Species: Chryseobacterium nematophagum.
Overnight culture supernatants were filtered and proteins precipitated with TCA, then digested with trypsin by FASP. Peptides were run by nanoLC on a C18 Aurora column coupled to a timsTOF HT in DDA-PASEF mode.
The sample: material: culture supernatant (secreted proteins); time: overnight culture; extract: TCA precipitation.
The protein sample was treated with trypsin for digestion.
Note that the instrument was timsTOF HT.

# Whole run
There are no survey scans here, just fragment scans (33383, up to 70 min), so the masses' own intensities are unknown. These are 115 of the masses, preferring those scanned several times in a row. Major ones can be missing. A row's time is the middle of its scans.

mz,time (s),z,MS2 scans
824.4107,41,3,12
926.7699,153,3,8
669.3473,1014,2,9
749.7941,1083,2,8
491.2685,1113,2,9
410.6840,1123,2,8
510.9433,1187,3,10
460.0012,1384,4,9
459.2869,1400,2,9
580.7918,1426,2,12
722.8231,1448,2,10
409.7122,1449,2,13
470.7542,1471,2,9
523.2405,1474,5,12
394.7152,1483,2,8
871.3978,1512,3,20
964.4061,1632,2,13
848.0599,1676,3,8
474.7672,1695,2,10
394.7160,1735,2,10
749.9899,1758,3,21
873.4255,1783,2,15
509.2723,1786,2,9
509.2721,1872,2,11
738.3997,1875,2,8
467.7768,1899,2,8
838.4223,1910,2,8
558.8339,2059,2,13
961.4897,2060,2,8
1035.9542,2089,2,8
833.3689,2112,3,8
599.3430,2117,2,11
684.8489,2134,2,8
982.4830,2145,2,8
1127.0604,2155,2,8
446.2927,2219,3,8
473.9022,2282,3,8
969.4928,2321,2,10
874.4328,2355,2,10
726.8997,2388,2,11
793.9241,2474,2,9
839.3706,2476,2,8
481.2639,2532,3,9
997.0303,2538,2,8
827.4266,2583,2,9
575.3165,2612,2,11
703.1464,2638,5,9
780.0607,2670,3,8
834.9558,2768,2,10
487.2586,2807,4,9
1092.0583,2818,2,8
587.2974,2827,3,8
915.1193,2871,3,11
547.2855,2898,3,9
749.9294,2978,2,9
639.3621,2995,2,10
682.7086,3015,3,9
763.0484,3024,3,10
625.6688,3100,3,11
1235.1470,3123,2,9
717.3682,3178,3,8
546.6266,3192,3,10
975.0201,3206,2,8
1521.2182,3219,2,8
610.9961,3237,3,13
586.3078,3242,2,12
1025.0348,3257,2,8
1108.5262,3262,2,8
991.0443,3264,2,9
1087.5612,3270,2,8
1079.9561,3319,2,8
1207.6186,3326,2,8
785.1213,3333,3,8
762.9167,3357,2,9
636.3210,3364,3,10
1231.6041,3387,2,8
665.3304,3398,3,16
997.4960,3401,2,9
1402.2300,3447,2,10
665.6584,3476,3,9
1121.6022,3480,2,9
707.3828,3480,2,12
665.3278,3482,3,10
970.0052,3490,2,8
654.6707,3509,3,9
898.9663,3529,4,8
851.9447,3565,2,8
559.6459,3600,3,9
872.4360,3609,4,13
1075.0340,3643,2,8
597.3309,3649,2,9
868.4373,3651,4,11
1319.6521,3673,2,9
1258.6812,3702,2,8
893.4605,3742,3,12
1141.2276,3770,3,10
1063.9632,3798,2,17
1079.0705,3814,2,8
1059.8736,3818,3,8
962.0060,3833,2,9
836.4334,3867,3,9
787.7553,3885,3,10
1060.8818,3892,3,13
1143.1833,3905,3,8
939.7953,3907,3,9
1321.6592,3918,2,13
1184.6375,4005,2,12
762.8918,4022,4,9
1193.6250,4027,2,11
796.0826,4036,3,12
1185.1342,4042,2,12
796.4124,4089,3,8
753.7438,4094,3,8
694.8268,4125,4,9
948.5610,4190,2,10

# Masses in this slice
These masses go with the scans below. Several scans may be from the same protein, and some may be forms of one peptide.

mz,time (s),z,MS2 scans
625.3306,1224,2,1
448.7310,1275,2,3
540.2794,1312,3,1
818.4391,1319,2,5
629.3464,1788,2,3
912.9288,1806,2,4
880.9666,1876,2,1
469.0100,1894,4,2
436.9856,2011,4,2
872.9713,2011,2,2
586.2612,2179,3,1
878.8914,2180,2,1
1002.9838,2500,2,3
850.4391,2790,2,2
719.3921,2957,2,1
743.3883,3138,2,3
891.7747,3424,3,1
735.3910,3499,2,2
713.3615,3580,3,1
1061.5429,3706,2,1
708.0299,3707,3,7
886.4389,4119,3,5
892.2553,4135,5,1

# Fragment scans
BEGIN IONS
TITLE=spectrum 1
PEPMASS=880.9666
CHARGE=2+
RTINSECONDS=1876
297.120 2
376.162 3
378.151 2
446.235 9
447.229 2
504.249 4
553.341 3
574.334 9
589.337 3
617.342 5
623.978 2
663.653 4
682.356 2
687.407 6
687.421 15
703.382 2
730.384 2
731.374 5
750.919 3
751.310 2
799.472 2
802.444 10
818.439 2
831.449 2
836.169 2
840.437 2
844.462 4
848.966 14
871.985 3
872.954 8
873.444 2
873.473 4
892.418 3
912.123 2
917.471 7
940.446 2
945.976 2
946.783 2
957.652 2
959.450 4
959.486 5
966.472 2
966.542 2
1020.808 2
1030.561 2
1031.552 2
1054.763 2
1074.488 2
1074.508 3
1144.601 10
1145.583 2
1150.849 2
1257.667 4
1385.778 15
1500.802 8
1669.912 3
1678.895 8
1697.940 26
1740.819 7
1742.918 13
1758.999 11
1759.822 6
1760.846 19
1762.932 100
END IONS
Interpreted peaks:
446.235	y4
574.334	y5
687.421	y6
802.444	y7
917.471	y8
1030.561	y9
1144.601	y10
1257.667	y11
1385.778	y12
1500.802	y13
750.919	y13++
504.249	b4
617.342	b5
731.374	b6
844.462	b7
959.486	b8
1074.508	b9
589.337	a5
703.382	a6
848.966	precursor-CH4SO++
Leading candidate: M(ox)IDKLNIDDIKPSSR
ID confidence: 0.99

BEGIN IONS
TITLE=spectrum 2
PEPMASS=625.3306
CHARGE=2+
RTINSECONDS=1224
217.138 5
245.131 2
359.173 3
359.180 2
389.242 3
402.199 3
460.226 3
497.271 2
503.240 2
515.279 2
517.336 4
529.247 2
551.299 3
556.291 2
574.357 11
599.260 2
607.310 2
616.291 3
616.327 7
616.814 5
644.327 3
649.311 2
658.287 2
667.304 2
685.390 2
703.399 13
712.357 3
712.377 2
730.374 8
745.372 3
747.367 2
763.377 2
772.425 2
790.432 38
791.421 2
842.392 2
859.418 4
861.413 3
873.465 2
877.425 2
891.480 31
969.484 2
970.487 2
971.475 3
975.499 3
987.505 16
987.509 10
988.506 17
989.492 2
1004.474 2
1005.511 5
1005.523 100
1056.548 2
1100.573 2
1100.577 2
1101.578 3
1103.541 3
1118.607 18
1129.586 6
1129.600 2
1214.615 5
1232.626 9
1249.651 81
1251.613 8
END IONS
Interpreted peaks:
389.242	y3
517.336	y4
574.357	y5
703.399	y6
790.432	y7
891.480	y8
1005.523	y9
1118.607	y10
245.131	b2
359.173	b3
460.226	b4
861.413	b8
1103.541	b10
685.390	y6-H2O
772.425	y7-H2O
873.465	y8-H2O
987.509	y9-H2O
1101.578	y10-NH3
551.299	y10-NH3++
529.247	b5-H2O
658.287	b6-H2O
217.138	a2
616.327	precursor-H2O++
616.814	precursor-NH3++
1249.651	precursor
402.199	internal SEGK
Leading candidate: MINTSEGKIEK
ID confidence: 0.99

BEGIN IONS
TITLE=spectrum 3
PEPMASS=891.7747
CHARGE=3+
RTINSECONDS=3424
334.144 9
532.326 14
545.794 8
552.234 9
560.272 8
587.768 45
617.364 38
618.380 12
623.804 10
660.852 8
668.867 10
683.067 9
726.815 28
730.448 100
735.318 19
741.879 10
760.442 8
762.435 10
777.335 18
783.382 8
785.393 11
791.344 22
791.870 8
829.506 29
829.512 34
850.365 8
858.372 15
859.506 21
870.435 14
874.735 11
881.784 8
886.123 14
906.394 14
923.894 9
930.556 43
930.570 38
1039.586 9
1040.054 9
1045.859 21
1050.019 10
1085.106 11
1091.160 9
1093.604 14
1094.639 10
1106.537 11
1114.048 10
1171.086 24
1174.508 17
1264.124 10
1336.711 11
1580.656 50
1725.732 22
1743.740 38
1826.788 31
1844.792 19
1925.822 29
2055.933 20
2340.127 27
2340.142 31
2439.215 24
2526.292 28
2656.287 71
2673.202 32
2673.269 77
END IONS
Interpreted peaks:
617.364	y5
730.448	y6
829.512	y7
930.556	y8
1093.604	y9
1336.711	y11
668.867	y11++
1114.048	y18++
2340.142	y19
2439.215	y20
2526.292	y21
334.144	b3
1174.508	b10
587.768	b10++
726.815	b12++
1580.656	b13
1743.740	b14
1844.792	b15
741.879	y12-NH3++
1725.732	b14-H2O
1826.788	b15-H2O
1925.822	b16-H2O
870.435	precursor-CH4SO+++
Leading candidate: M(ox)SVLEQDHFAYDQYTVLETVLR
ID confidence: 0.99

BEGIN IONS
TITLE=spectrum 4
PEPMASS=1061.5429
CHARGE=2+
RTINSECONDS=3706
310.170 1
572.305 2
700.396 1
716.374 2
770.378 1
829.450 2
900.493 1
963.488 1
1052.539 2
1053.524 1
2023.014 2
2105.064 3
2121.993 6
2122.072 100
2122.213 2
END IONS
Interpreted peaks:
716.374	y6
900.493	y8
963.488	y16++
2023.014	y17
572.305	b5
700.396	b6
829.450	b7
770.378	y7-NH3
1052.539	precursor-H2O++
2122.072	precursor
Leading candidate: VPFLDKEFMDIAMNLNPK
ID confidence: 0.90

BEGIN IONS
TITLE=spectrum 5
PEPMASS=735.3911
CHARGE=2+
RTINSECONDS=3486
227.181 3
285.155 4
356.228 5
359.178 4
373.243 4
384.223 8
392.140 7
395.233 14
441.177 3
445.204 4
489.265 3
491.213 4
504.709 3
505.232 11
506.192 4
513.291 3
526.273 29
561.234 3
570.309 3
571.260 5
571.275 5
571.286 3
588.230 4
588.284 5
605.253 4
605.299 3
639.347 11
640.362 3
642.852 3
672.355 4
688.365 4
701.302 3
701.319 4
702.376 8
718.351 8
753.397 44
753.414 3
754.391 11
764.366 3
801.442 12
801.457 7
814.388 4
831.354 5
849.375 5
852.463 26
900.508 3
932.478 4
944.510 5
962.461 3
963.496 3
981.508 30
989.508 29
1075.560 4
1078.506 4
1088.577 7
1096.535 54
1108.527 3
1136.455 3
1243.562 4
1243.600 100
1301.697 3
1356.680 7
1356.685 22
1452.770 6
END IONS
Interpreted peaks:
395.233	y3
526.273	y4
639.347	y5
753.397	y6
852.463	y7
981.508	y8
1096.535	y9
1243.600	y10
1356.685	y11
489.265	b4
944.510	b8
1075.560	b9
963.496	y8-H2O
356.228	b3-H2O
814.388	b7-NH3
491.213	internal FDEV
505.232	internal LFDE
Leading candidate: ILFDEVNIMFTK
ID confidence: 0.99

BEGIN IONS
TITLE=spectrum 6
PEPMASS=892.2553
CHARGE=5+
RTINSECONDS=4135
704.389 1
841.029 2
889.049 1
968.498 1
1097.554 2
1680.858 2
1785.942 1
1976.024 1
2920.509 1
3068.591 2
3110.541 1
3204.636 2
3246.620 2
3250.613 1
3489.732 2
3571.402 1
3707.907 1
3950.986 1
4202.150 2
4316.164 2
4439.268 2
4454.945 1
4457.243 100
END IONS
Interpreted peaks:
704.389	y6
968.498	y8
1097.554	y9
2920.509	y25
3204.636	y27
3110.541	b28
1680.858	b30++
3489.732	b31
1976.024	y16-H2O
3950.986	b35-NH3
4457.243	precursor
Leading candidate: AADHIGSVHHEVHFTVQEGLDAIRDVIYHLETYDVTTIR
ID confidence: 0.60

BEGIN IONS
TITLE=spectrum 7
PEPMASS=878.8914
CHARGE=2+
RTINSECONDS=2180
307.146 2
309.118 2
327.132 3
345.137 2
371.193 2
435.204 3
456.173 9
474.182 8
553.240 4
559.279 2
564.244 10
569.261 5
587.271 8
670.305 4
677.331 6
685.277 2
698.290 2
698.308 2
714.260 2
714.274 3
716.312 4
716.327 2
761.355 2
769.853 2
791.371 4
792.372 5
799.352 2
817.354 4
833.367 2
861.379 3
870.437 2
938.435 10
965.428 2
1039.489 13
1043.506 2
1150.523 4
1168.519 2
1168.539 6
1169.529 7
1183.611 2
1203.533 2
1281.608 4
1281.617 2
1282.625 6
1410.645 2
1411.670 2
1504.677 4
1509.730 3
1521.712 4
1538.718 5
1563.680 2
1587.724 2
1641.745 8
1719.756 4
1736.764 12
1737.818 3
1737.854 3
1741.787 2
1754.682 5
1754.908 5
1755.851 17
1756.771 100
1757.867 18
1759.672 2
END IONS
Interpreted peaks:
670.305	y5
833.367	y6
1043.506	y8
1203.533	y9
1504.677	y12
1641.745	y13
714.274	b6
1756.771	precursor
Leading candidate: DHMGIC(cam)PLYHGWDR
ID confidence: 0.90
Probably co-isolated: ESQEIETFNLEQC(cam)K, charge 2, m/z 877.90; its peaks: y2 307.146, y3 435.204, b4 474.182, y4 564.244, b5 587.271, y5 677.331, b6 716.312, y6 791.371, b7 817.354, y7 938.435, y8 1039.489, y10 1281.617, y12 1538.718

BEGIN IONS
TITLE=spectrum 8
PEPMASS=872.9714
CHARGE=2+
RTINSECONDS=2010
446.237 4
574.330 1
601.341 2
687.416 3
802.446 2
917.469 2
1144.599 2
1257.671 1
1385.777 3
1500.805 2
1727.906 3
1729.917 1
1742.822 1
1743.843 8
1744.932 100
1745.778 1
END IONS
Compared with scan 1, this peptide measures about 15.99 Da lighter. Shared peaks include that scan's y5, y6, y7, y8, y10, y11, y12 and y13. Shifted by that mass: that scan's b5 to 601.341.
Interpreted peaks:
446.237	y4
574.330	y5
687.416	y6
802.446	y7
917.469	y8
1144.599	y10
1257.671	y11
1385.777	y12
1500.805	y13
601.341	b5
1744.932	precursor
Leading candidate: MIDKLNIDDIKPSSR
ID confidence: 0.99

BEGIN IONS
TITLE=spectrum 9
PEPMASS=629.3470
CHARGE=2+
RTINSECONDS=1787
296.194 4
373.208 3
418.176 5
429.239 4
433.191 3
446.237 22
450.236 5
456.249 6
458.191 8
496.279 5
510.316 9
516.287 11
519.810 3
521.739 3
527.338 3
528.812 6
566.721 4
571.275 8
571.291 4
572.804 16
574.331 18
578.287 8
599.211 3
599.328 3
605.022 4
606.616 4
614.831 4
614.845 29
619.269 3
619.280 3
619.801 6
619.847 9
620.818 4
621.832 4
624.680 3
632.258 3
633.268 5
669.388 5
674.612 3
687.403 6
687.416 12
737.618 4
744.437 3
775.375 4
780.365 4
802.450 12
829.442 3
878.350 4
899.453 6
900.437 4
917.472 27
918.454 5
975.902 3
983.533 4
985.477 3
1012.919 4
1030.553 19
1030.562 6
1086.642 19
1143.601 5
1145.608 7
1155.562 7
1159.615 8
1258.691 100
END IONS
Compared with scan 8, the neutral mass is about 487.25 Da lighter. Shared peaks include scan 8's y4, y5, y6, y7 and y8.
Interpreted peaks:
446.237	y4
574.331	y5
687.416	y6
802.450	y7
917.472	y8
1030.553	y9
572.804	y10++
456.249	b4
571.275	b5
899.453	y8-H2O
900.437	y8-NH3
450.236	y8-H2O++
458.191	internal NIDD
Leading candidate: LNIDDIKPSSR
ID confidence: 0.99

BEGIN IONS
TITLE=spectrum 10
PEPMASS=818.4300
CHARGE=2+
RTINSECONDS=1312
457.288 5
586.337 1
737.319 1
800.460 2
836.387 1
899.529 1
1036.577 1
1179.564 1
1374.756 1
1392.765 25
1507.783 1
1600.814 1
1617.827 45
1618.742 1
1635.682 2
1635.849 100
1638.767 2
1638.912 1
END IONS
Interpreted peaks:
457.288	y4
586.337	y5
800.460	y7
899.529	y8
1036.577	y9
1392.765	y13
1507.783	y14
737.319	b7
836.387	b8
1179.564	b11
1374.756	y13-H2O
1635.849	precursor
Leading candidate: QDPTTGHVTLEPGKR
ID confidence: 0.99

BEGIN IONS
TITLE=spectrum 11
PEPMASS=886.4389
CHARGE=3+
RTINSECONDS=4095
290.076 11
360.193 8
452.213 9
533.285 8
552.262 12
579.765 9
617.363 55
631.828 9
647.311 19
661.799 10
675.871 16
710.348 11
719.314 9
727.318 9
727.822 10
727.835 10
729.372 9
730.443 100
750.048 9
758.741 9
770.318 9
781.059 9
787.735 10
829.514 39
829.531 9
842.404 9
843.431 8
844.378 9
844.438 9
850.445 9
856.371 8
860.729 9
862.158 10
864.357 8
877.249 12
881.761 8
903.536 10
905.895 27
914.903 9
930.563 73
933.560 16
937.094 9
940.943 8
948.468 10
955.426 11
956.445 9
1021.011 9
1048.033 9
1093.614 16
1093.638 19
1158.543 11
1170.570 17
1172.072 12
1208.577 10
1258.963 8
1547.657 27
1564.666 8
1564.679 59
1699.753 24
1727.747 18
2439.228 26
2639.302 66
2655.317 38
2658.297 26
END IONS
Against scan 3, the neutral mass is about 16.01 Da lighter. Shared peaks include that scan's y5, y6, y7, y8, y9 and y20. Shifted by that mass, divided by the ion's charge: scan 3's b10++ to 579.765, b13 to 1564.679, b14 to 1727.747.
Interpreted peaks:
617.363	y5
730.443	y6
829.514	y7
930.563	y8
1093.614	y9
1170.570	y19++
2439.228	y20
1158.543	b10
579.765	b10++
1564.679	b13
1727.747	b14
864.357	b14++
914.903	b15++
850.445	y14-H2O++
1547.657	b13-NH3
905.895	b15-H2O++
955.426	b16-H2O++
1699.753	a14
Leading candidate: MSVLEQDHFAYDQYTVLETVLR
ID confidence: 0.90

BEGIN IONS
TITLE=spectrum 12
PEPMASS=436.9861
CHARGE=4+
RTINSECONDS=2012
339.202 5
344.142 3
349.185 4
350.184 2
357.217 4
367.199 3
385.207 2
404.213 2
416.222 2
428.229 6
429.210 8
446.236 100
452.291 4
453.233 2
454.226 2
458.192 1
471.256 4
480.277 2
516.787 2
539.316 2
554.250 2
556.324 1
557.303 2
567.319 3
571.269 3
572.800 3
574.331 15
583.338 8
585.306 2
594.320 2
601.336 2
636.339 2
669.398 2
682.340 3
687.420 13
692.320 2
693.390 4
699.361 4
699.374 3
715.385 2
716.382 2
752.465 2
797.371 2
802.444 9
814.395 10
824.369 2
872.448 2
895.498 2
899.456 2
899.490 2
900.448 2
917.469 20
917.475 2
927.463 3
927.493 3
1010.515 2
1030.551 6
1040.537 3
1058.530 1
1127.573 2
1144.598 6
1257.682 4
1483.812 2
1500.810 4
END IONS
The same neutral mass as scan 8, in a different charge state and at about the same time. Shared peaks include scan 8's y4, y5, y6, y7, y8, y10, y11 and y13.
Interpreted peaks:
349.185	y3
446.236	y4
574.331	y5
687.420	y6
802.444	y7
917.469	y8
1030.551	y9
1144.598	y10
572.800	y10++
1257.682	y11
693.390	y12++
1500.810	y13
601.336	b5
715.385	b6
1058.530	b9
1483.812	b13
428.229	y4-H2O
429.210	y4-NH3
556.324	y5-H2O
557.303	y5-NH3
669.398	y6-H2O
899.456	y8-H2O
900.448	y8-NH3
1127.573	y10-NH3
583.338	b5-H2O
357.217	internal IDK
458.192	internal NIDD
471.256	internal DKLN
Leading candidate: MIDKLNIDDIKPSSR
ID confidence: 0.99

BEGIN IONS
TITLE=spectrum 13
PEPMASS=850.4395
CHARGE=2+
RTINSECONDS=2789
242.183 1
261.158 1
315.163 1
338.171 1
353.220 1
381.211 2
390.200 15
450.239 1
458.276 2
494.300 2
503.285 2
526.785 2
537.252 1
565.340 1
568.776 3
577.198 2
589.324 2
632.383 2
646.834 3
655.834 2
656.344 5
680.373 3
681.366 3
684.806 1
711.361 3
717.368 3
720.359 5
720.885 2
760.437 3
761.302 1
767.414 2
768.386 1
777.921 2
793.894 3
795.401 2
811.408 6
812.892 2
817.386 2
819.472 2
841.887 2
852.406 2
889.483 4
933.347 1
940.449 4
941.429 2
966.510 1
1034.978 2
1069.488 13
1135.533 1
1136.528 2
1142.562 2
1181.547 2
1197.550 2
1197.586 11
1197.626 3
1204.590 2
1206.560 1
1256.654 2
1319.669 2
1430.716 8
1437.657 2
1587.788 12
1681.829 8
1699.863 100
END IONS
Interpreted peaks:
381.211	y3
494.300	y4
565.340	y5
680.373	y6
811.408	y7
940.449	y8
1069.488	y9
1197.586	y10
655.834	y11++
720.359	y12++
793.894	y13++
261.158	b2
390.200	b3
503.285	b4
760.437	b6
889.483	b7
1135.533	b9
1206.560	b10
1319.669	b11
646.834	y11-H2O++
711.361	y12-H2O++
768.386	b13-H2O++
1699.863	precursor
1136.528	b9 iso1
Leading candidate: LFEIKEEMDALYAK
ID confidence: 0.99

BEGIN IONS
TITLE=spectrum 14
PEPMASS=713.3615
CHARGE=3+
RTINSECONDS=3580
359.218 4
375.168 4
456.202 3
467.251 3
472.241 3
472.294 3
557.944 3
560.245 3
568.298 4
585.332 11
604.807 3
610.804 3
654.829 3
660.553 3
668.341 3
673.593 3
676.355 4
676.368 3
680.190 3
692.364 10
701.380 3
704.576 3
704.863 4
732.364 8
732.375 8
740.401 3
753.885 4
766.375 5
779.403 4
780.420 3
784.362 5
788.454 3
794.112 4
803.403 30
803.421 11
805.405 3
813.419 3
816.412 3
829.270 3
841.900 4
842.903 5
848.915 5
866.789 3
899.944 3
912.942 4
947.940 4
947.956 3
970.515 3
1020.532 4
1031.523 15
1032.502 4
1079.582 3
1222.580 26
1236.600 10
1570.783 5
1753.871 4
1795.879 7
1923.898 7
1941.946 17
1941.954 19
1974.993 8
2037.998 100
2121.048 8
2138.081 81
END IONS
Interpreted peaks:
585.332	y5
732.375	y6
803.403	y7
1031.523	y9
1941.946	y16
1222.580	b10
668.341	b11++
947.956	b16++
568.298	y5-NH3
1923.898	y16-H2O
1974.993	y17-CH4SO
375.168	internal M(ox)NL
Leading candidate: VPFLDKEFMDIAM(ox)NLNPK
ID confidence: 0.90

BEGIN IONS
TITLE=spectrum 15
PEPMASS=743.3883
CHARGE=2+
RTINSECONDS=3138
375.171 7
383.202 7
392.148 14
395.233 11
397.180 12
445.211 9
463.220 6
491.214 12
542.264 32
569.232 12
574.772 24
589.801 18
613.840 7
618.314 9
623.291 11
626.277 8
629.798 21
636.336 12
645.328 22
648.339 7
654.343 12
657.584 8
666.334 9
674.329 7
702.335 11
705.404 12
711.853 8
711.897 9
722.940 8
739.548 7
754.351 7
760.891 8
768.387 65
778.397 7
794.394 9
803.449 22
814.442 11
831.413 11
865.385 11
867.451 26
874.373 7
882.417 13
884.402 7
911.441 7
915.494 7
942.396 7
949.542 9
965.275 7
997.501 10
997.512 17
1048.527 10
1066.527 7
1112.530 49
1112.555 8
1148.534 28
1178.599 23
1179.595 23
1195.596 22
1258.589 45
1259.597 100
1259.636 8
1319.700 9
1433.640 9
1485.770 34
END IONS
Relative to scan 5, this peptide measures about 15.99 Da heavier. Shared peaks include that scan's y3. Shifted by that mass: scan 5's y4 to 542.264, y8 to 997.501, y9 to 1112.530, y10 to 1259.597.
Interpreted peaks:
395.233	y3
542.264	y4
997.501	y8
1112.530	y9
1259.597	y10
618.314	b5
1048.527	y9-CH4SO
1195.596	y10-CH4SO
1485.770	precursor
375.171	internal NIM(ox)
392.148	internal FDE
491.214	internal FDEV
Leading candidate: ILFDEVNIM(ox)FTK
ID confidence: 0.99

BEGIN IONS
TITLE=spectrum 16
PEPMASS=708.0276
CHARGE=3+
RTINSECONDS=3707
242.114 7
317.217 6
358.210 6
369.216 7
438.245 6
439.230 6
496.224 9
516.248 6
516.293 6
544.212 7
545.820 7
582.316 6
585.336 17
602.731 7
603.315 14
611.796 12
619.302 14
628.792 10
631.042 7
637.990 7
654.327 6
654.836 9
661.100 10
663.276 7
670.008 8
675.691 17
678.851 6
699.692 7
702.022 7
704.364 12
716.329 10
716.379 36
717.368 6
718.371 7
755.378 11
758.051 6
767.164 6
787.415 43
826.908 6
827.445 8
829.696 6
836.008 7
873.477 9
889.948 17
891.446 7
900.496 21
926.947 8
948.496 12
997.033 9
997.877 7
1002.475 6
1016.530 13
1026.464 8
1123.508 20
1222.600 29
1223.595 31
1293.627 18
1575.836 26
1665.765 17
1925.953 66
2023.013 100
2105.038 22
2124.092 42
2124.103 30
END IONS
The same neutral mass as scan 4, in a different charge state and at about the same time. Shared peaks include scan 4's y6, y8 and y17.
Interpreted peaks:
358.210	y3
585.336	y5
716.379	y6
787.415	y7
900.496	y8
1293.627	y11
889.948	y15++
1925.953	y16
2023.013	y17
1222.600	b10
611.796	b10++
702.022	precursor-H2O+++
439.230	internal NLNP
1223.595	b10 iso1
Leading candidate: VPFLDKEFMDIAMNLNPK
ID confidence: 0.99

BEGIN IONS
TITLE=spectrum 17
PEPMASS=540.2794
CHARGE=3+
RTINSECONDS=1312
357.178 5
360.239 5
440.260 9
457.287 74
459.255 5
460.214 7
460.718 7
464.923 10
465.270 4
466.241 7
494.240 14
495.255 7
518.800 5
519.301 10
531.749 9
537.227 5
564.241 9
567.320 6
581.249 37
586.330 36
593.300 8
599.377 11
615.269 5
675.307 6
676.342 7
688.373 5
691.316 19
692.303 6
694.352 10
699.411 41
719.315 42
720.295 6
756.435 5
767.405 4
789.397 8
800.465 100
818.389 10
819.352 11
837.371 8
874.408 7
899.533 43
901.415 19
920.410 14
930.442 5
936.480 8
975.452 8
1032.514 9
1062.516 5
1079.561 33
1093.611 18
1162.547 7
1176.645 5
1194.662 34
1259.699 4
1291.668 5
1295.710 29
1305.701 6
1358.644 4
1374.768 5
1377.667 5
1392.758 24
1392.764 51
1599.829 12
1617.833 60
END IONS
Compared with scan 10, the neutral mass is about 17.03 Da lighter. Shared peaks include that scan's y4, y5, y7, y8 and y13. Moved by the same mass: that scan's b7 to 720.295, b8 to 819.352, b11 to 1162.547.
Interpreted peaks:
360.239	y3
457.287	y4
586.330	y5
699.411	y6
800.465	y7
899.533	y8
518.800	y9++
1093.611	y10
1194.662	y11
1295.710	y12
1392.758	y13
464.923	y13+++
720.295	b7
819.352	b8
920.410	b9
460.718	b9++
1162.547	b11
440.260	y4-NH3
1176.645	y11-H2O
1374.768	y13-H2O
688.373	y13-NH3++
692.303	a7
357.178	internal PTTG
494.240	internal PTTGH
Leading candidate: (pyro)-QDPTTGHVTLEPGKR
ID confidence: 0.99

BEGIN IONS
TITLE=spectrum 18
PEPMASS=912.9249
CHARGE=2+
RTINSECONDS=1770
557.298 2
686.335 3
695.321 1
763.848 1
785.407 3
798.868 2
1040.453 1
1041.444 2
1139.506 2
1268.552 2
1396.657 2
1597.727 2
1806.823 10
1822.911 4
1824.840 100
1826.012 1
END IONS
Interpreted peaks:
695.321	y6
1040.453	y9
1139.506	y10
1268.552	y11
1396.657	y12
798.868	y14++
557.298	b5
686.335	b6
785.407	b7
1824.840	precursor
Leading candidate: EVAEKEVTDEMMTNAK
ID confidence: 0.90

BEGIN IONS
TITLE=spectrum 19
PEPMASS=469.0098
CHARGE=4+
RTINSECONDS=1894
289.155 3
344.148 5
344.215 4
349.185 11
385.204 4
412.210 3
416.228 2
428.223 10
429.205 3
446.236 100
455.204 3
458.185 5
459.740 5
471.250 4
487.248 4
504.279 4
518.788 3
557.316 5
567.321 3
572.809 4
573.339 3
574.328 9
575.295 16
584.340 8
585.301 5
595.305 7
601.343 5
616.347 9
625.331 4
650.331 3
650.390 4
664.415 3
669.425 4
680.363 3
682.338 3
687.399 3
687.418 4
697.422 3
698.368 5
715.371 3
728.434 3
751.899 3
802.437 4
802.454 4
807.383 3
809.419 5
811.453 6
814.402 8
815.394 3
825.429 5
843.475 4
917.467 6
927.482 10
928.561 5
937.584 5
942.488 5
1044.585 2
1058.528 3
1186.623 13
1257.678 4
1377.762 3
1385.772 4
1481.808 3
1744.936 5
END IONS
Against scan 8, this peptide measures about 128.08 Da heavier. The peaks in common include scan 8's y4, y5, y6, y7, y8, y11 and y12.
Interpreted peaks:
349.185	y3
446.236	y4
574.328	y5
687.418	y6
344.215	y6++
802.437	y7
917.467	y8
572.809	y10++
1257.678	y11
1385.772	y12
1744.936	y15
616.347	b5
843.475	b7
1186.623	b10
428.223	y4-H2O
429.205	y4-NH3
585.301	b10-NH3++
458.185	internal NIDD
Leading candidate: KMIDKLNIDDIKPSSR
ID confidence: 0.99

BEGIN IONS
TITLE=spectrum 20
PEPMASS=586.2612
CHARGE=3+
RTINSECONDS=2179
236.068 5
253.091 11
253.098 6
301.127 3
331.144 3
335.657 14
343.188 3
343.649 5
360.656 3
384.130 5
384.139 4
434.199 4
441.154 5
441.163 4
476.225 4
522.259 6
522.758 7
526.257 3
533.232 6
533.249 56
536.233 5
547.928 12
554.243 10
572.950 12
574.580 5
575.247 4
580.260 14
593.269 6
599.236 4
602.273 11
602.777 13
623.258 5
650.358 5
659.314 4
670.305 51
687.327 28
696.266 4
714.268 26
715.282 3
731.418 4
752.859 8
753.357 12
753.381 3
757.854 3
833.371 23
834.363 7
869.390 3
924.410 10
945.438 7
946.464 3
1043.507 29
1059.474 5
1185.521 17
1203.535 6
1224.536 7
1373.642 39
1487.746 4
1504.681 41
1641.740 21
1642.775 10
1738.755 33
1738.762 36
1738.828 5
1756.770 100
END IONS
The same neutral mass as scan 7, at another charge and at about the same time. The peaks in common include that scan's b6, y5, y6, y8, y9, y12 and y13.
Interpreted peaks:
476.225	y3
533.249	y4
670.305	y5
335.657	y5++
833.371	y6
946.464	y7
1043.507	y8
522.259	y8++
1203.535	y9
602.273	y9++
1373.642	y11
687.327	y11++
1504.681	y12
752.859	y12++
1641.740	y13
253.091	b2
384.130	b3
441.154	b4
554.243	b5
714.268	b6
924.410	b8
1224.536	b10
1185.521	y9-H2O
593.269	y9-H2O++
536.233	b5-H2O
696.266	b6-H2O
580.260	precursor-H2O+++
1756.770	precursor
331.144	internal GIC(cam)
522.758	y8++ iso1
602.777	y9++ iso1
753.357	y12++ iso1
Leading candidate: DHMGIC(cam)PLYHGWDR
ID confidence: 0.99

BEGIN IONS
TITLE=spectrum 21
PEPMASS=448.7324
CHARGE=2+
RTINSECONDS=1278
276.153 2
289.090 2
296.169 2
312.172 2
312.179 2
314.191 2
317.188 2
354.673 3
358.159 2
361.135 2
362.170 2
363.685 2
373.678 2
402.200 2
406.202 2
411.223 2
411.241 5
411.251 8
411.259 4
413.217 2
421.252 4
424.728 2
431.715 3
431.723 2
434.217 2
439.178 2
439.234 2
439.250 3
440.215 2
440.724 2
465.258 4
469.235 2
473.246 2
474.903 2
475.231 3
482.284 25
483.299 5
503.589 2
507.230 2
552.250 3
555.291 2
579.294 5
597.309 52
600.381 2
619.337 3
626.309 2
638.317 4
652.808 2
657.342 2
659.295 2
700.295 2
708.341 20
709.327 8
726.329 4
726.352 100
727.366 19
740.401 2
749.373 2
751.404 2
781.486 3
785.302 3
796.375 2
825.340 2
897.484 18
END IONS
Interpreted peaks:
312.179	y2
411.251	y3
482.284	y4
597.309	y5
726.352	y6
363.685	y6++
465.258	y4-NH3
579.294	y5-H2O
708.341	y6-H2O
709.327	y6-NH3
354.673	y6-H2O++
411.223	y7-H2O++
440.215	precursor-NH3++
358.159	internal LED
Leading candidate: GLEDAVHR
ID confidence: 0.99

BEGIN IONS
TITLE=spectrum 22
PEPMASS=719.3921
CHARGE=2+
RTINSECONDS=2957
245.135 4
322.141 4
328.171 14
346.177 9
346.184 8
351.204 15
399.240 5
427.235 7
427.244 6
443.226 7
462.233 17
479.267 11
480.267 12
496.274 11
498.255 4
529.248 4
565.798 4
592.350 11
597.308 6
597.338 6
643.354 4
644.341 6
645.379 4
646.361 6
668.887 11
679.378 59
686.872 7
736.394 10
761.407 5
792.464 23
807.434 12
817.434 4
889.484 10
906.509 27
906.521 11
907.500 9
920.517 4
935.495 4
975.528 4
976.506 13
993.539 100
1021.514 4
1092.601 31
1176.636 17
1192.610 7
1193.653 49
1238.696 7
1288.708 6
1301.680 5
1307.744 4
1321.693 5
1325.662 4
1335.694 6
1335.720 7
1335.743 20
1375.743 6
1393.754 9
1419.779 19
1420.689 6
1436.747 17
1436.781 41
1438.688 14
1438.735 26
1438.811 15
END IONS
Interpreted peaks:
351.204	y3
479.267	y4
592.350	y5
679.378	y6
792.464	y7
906.509	y8
993.539	y9
1092.601	y10
1193.653	y11
597.338	y11++
245.135	b2
346.177	b3
462.233	y4-NH3
889.484	y8-NH3
975.528	y9-H2O
976.506	y9-NH3
1176.636	y11-NH3
1288.708	y12-H2O
328.171	b3-H2O
427.235	b4-H2O
Leading candidate: MLTVSNLSLQFGK
ID confidence: 0.99

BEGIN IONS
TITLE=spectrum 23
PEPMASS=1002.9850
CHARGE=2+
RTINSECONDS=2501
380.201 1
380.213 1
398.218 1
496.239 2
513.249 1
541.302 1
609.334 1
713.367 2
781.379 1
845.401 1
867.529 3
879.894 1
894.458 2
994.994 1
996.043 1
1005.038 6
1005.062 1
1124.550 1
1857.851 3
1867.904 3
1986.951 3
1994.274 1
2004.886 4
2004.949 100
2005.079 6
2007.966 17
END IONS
Interpreted peaks:
496.239	y4
609.334	y5
781.379	y7
894.458	y8
1867.904	y16
398.218	b3
513.249	b4
713.367	b6
380.213	b3-H2O
2004.949	precursor
Leading candidate: HFLDTVC(cam)THIGDLDYAK
ID confidence: 0.90

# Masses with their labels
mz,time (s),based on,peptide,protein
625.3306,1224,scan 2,MINTSEGKIEK,asparagine synthase (glutamine-hydrolyzing) (A0A3M7L844)
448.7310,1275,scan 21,GLEDAVHR,asparagine synthase (glutamine-hydrolyzing) (A0A3M7L844)
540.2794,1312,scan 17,(pyro)-QDPTTGHVTLEPGKR,Probable ATP-binding protein YbiT (A0A3M7LGC0)
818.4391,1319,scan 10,QDPTTGHVTLEPGKR,Probable ATP-binding protein YbiT (A0A3M7LGC0)
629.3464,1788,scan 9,LNIDDIKPSSR,Probable ATP-binding protein YbiT (A0A3M7LGC0)
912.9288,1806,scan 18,EVAEKEVTDEMMTNAK,asparagine synthase (glutamine-hydrolyzing) (A0A3M7L844)
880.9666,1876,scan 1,M(ox)IDKLNIDDIKPSSR,Probable ATP-binding protein YbiT (A0A3M7LGC0)
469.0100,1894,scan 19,KMIDKLNIDDIKPSSR,Probable ATP-binding protein YbiT (A0A3M7LGC0)
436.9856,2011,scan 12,MIDKLNIDDIKPSSR,Probable ATP-binding protein YbiT (A0A3M7LGC0)
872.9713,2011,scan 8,MIDKLNIDDIKPSSR,Probable ATP-binding protein YbiT (A0A3M7LGC0)
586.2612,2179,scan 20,DHMGIC(cam)PLYHGWDR,asparagine synthase (glutamine-hydrolyzing) (A0A3M7L844)
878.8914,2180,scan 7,DHMGIC(cam)PLYHGWDR,asparagine synthase (glutamine-hydrolyzing) (A0A3M7L844)
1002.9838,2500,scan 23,HFLDTVC(cam)THIGDLDYAK,Probable ATP-binding protein YbiT (A0A3M7LGC0)
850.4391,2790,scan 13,LFEIKEEMDALYAK,Probable ATP-binding protein YbiT (A0A3M7LGC0)
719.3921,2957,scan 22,MLTVSNLSLQFGK,Probable ATP-binding protein YbiT (A0A3M7LGC0)
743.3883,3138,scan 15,ILFDEVNIM(ox)FTK,Probable ATP-binding protein YbiT (A0A3M7LGC0)
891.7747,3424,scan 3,M(ox)SVLEQDHFAYDQYTVLETVLR,Probable ATP-binding protein YbiT (A0A3M7LGC0)
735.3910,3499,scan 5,ILFDEVNIMFTK,Probable ATP-binding protein YbiT (A0A3M7LGC0)
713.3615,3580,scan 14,VPFLDKEFMDIAM(ox)NLNPK,asparagine synthase (glutamine-hydrolyzing) (A0A3M7L844)
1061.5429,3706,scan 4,VPFLDKEFMDIAMNLNPK,asparagine synthase (glutamine-hydrolyzing) (A0A3M7L844)
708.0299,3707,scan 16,VPFLDKEFMDIAMNLNPK,asparagine synthase (glutamine-hydrolyzing) (A0A3M7L844)
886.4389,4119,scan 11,MSVLEQDHFAYDQYTVLETVLR,Probable ATP-binding protein YbiT (A0A3M7LGC0)
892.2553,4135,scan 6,AADHIGSVHHEVHFTVQEGLDAIRDVIYHLETYDVTTIR (uncertain),"asparagine synthase (glutamine-hydrolyzing) (A0A3M7L844), if the peptide is right"

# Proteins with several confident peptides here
- Scans 1, 3, 5, 8, 9, 10, 11, 12, 13, 15, 17, 19, 22 and 23: 9 peptides of Probable ATP-binding protein YbiT (D1631_01175, A0A3M7LGC0). These scans cover residues 1-13, 15-26, 51-87, 92-105, 213-229 and 287-302 of its 540 residues.
- Scans 2, 4, 7, 14, 16, 18, 20 and 21: 5 peptides of asparagine synthase (glutamine-hydrolyzing) (D1632_15275, A0A3M7L844). These scans cover residues 138-151, 215-222, 402-419, 422-432 and 469-484 of its 555 residues. Scan 6 may belong here too.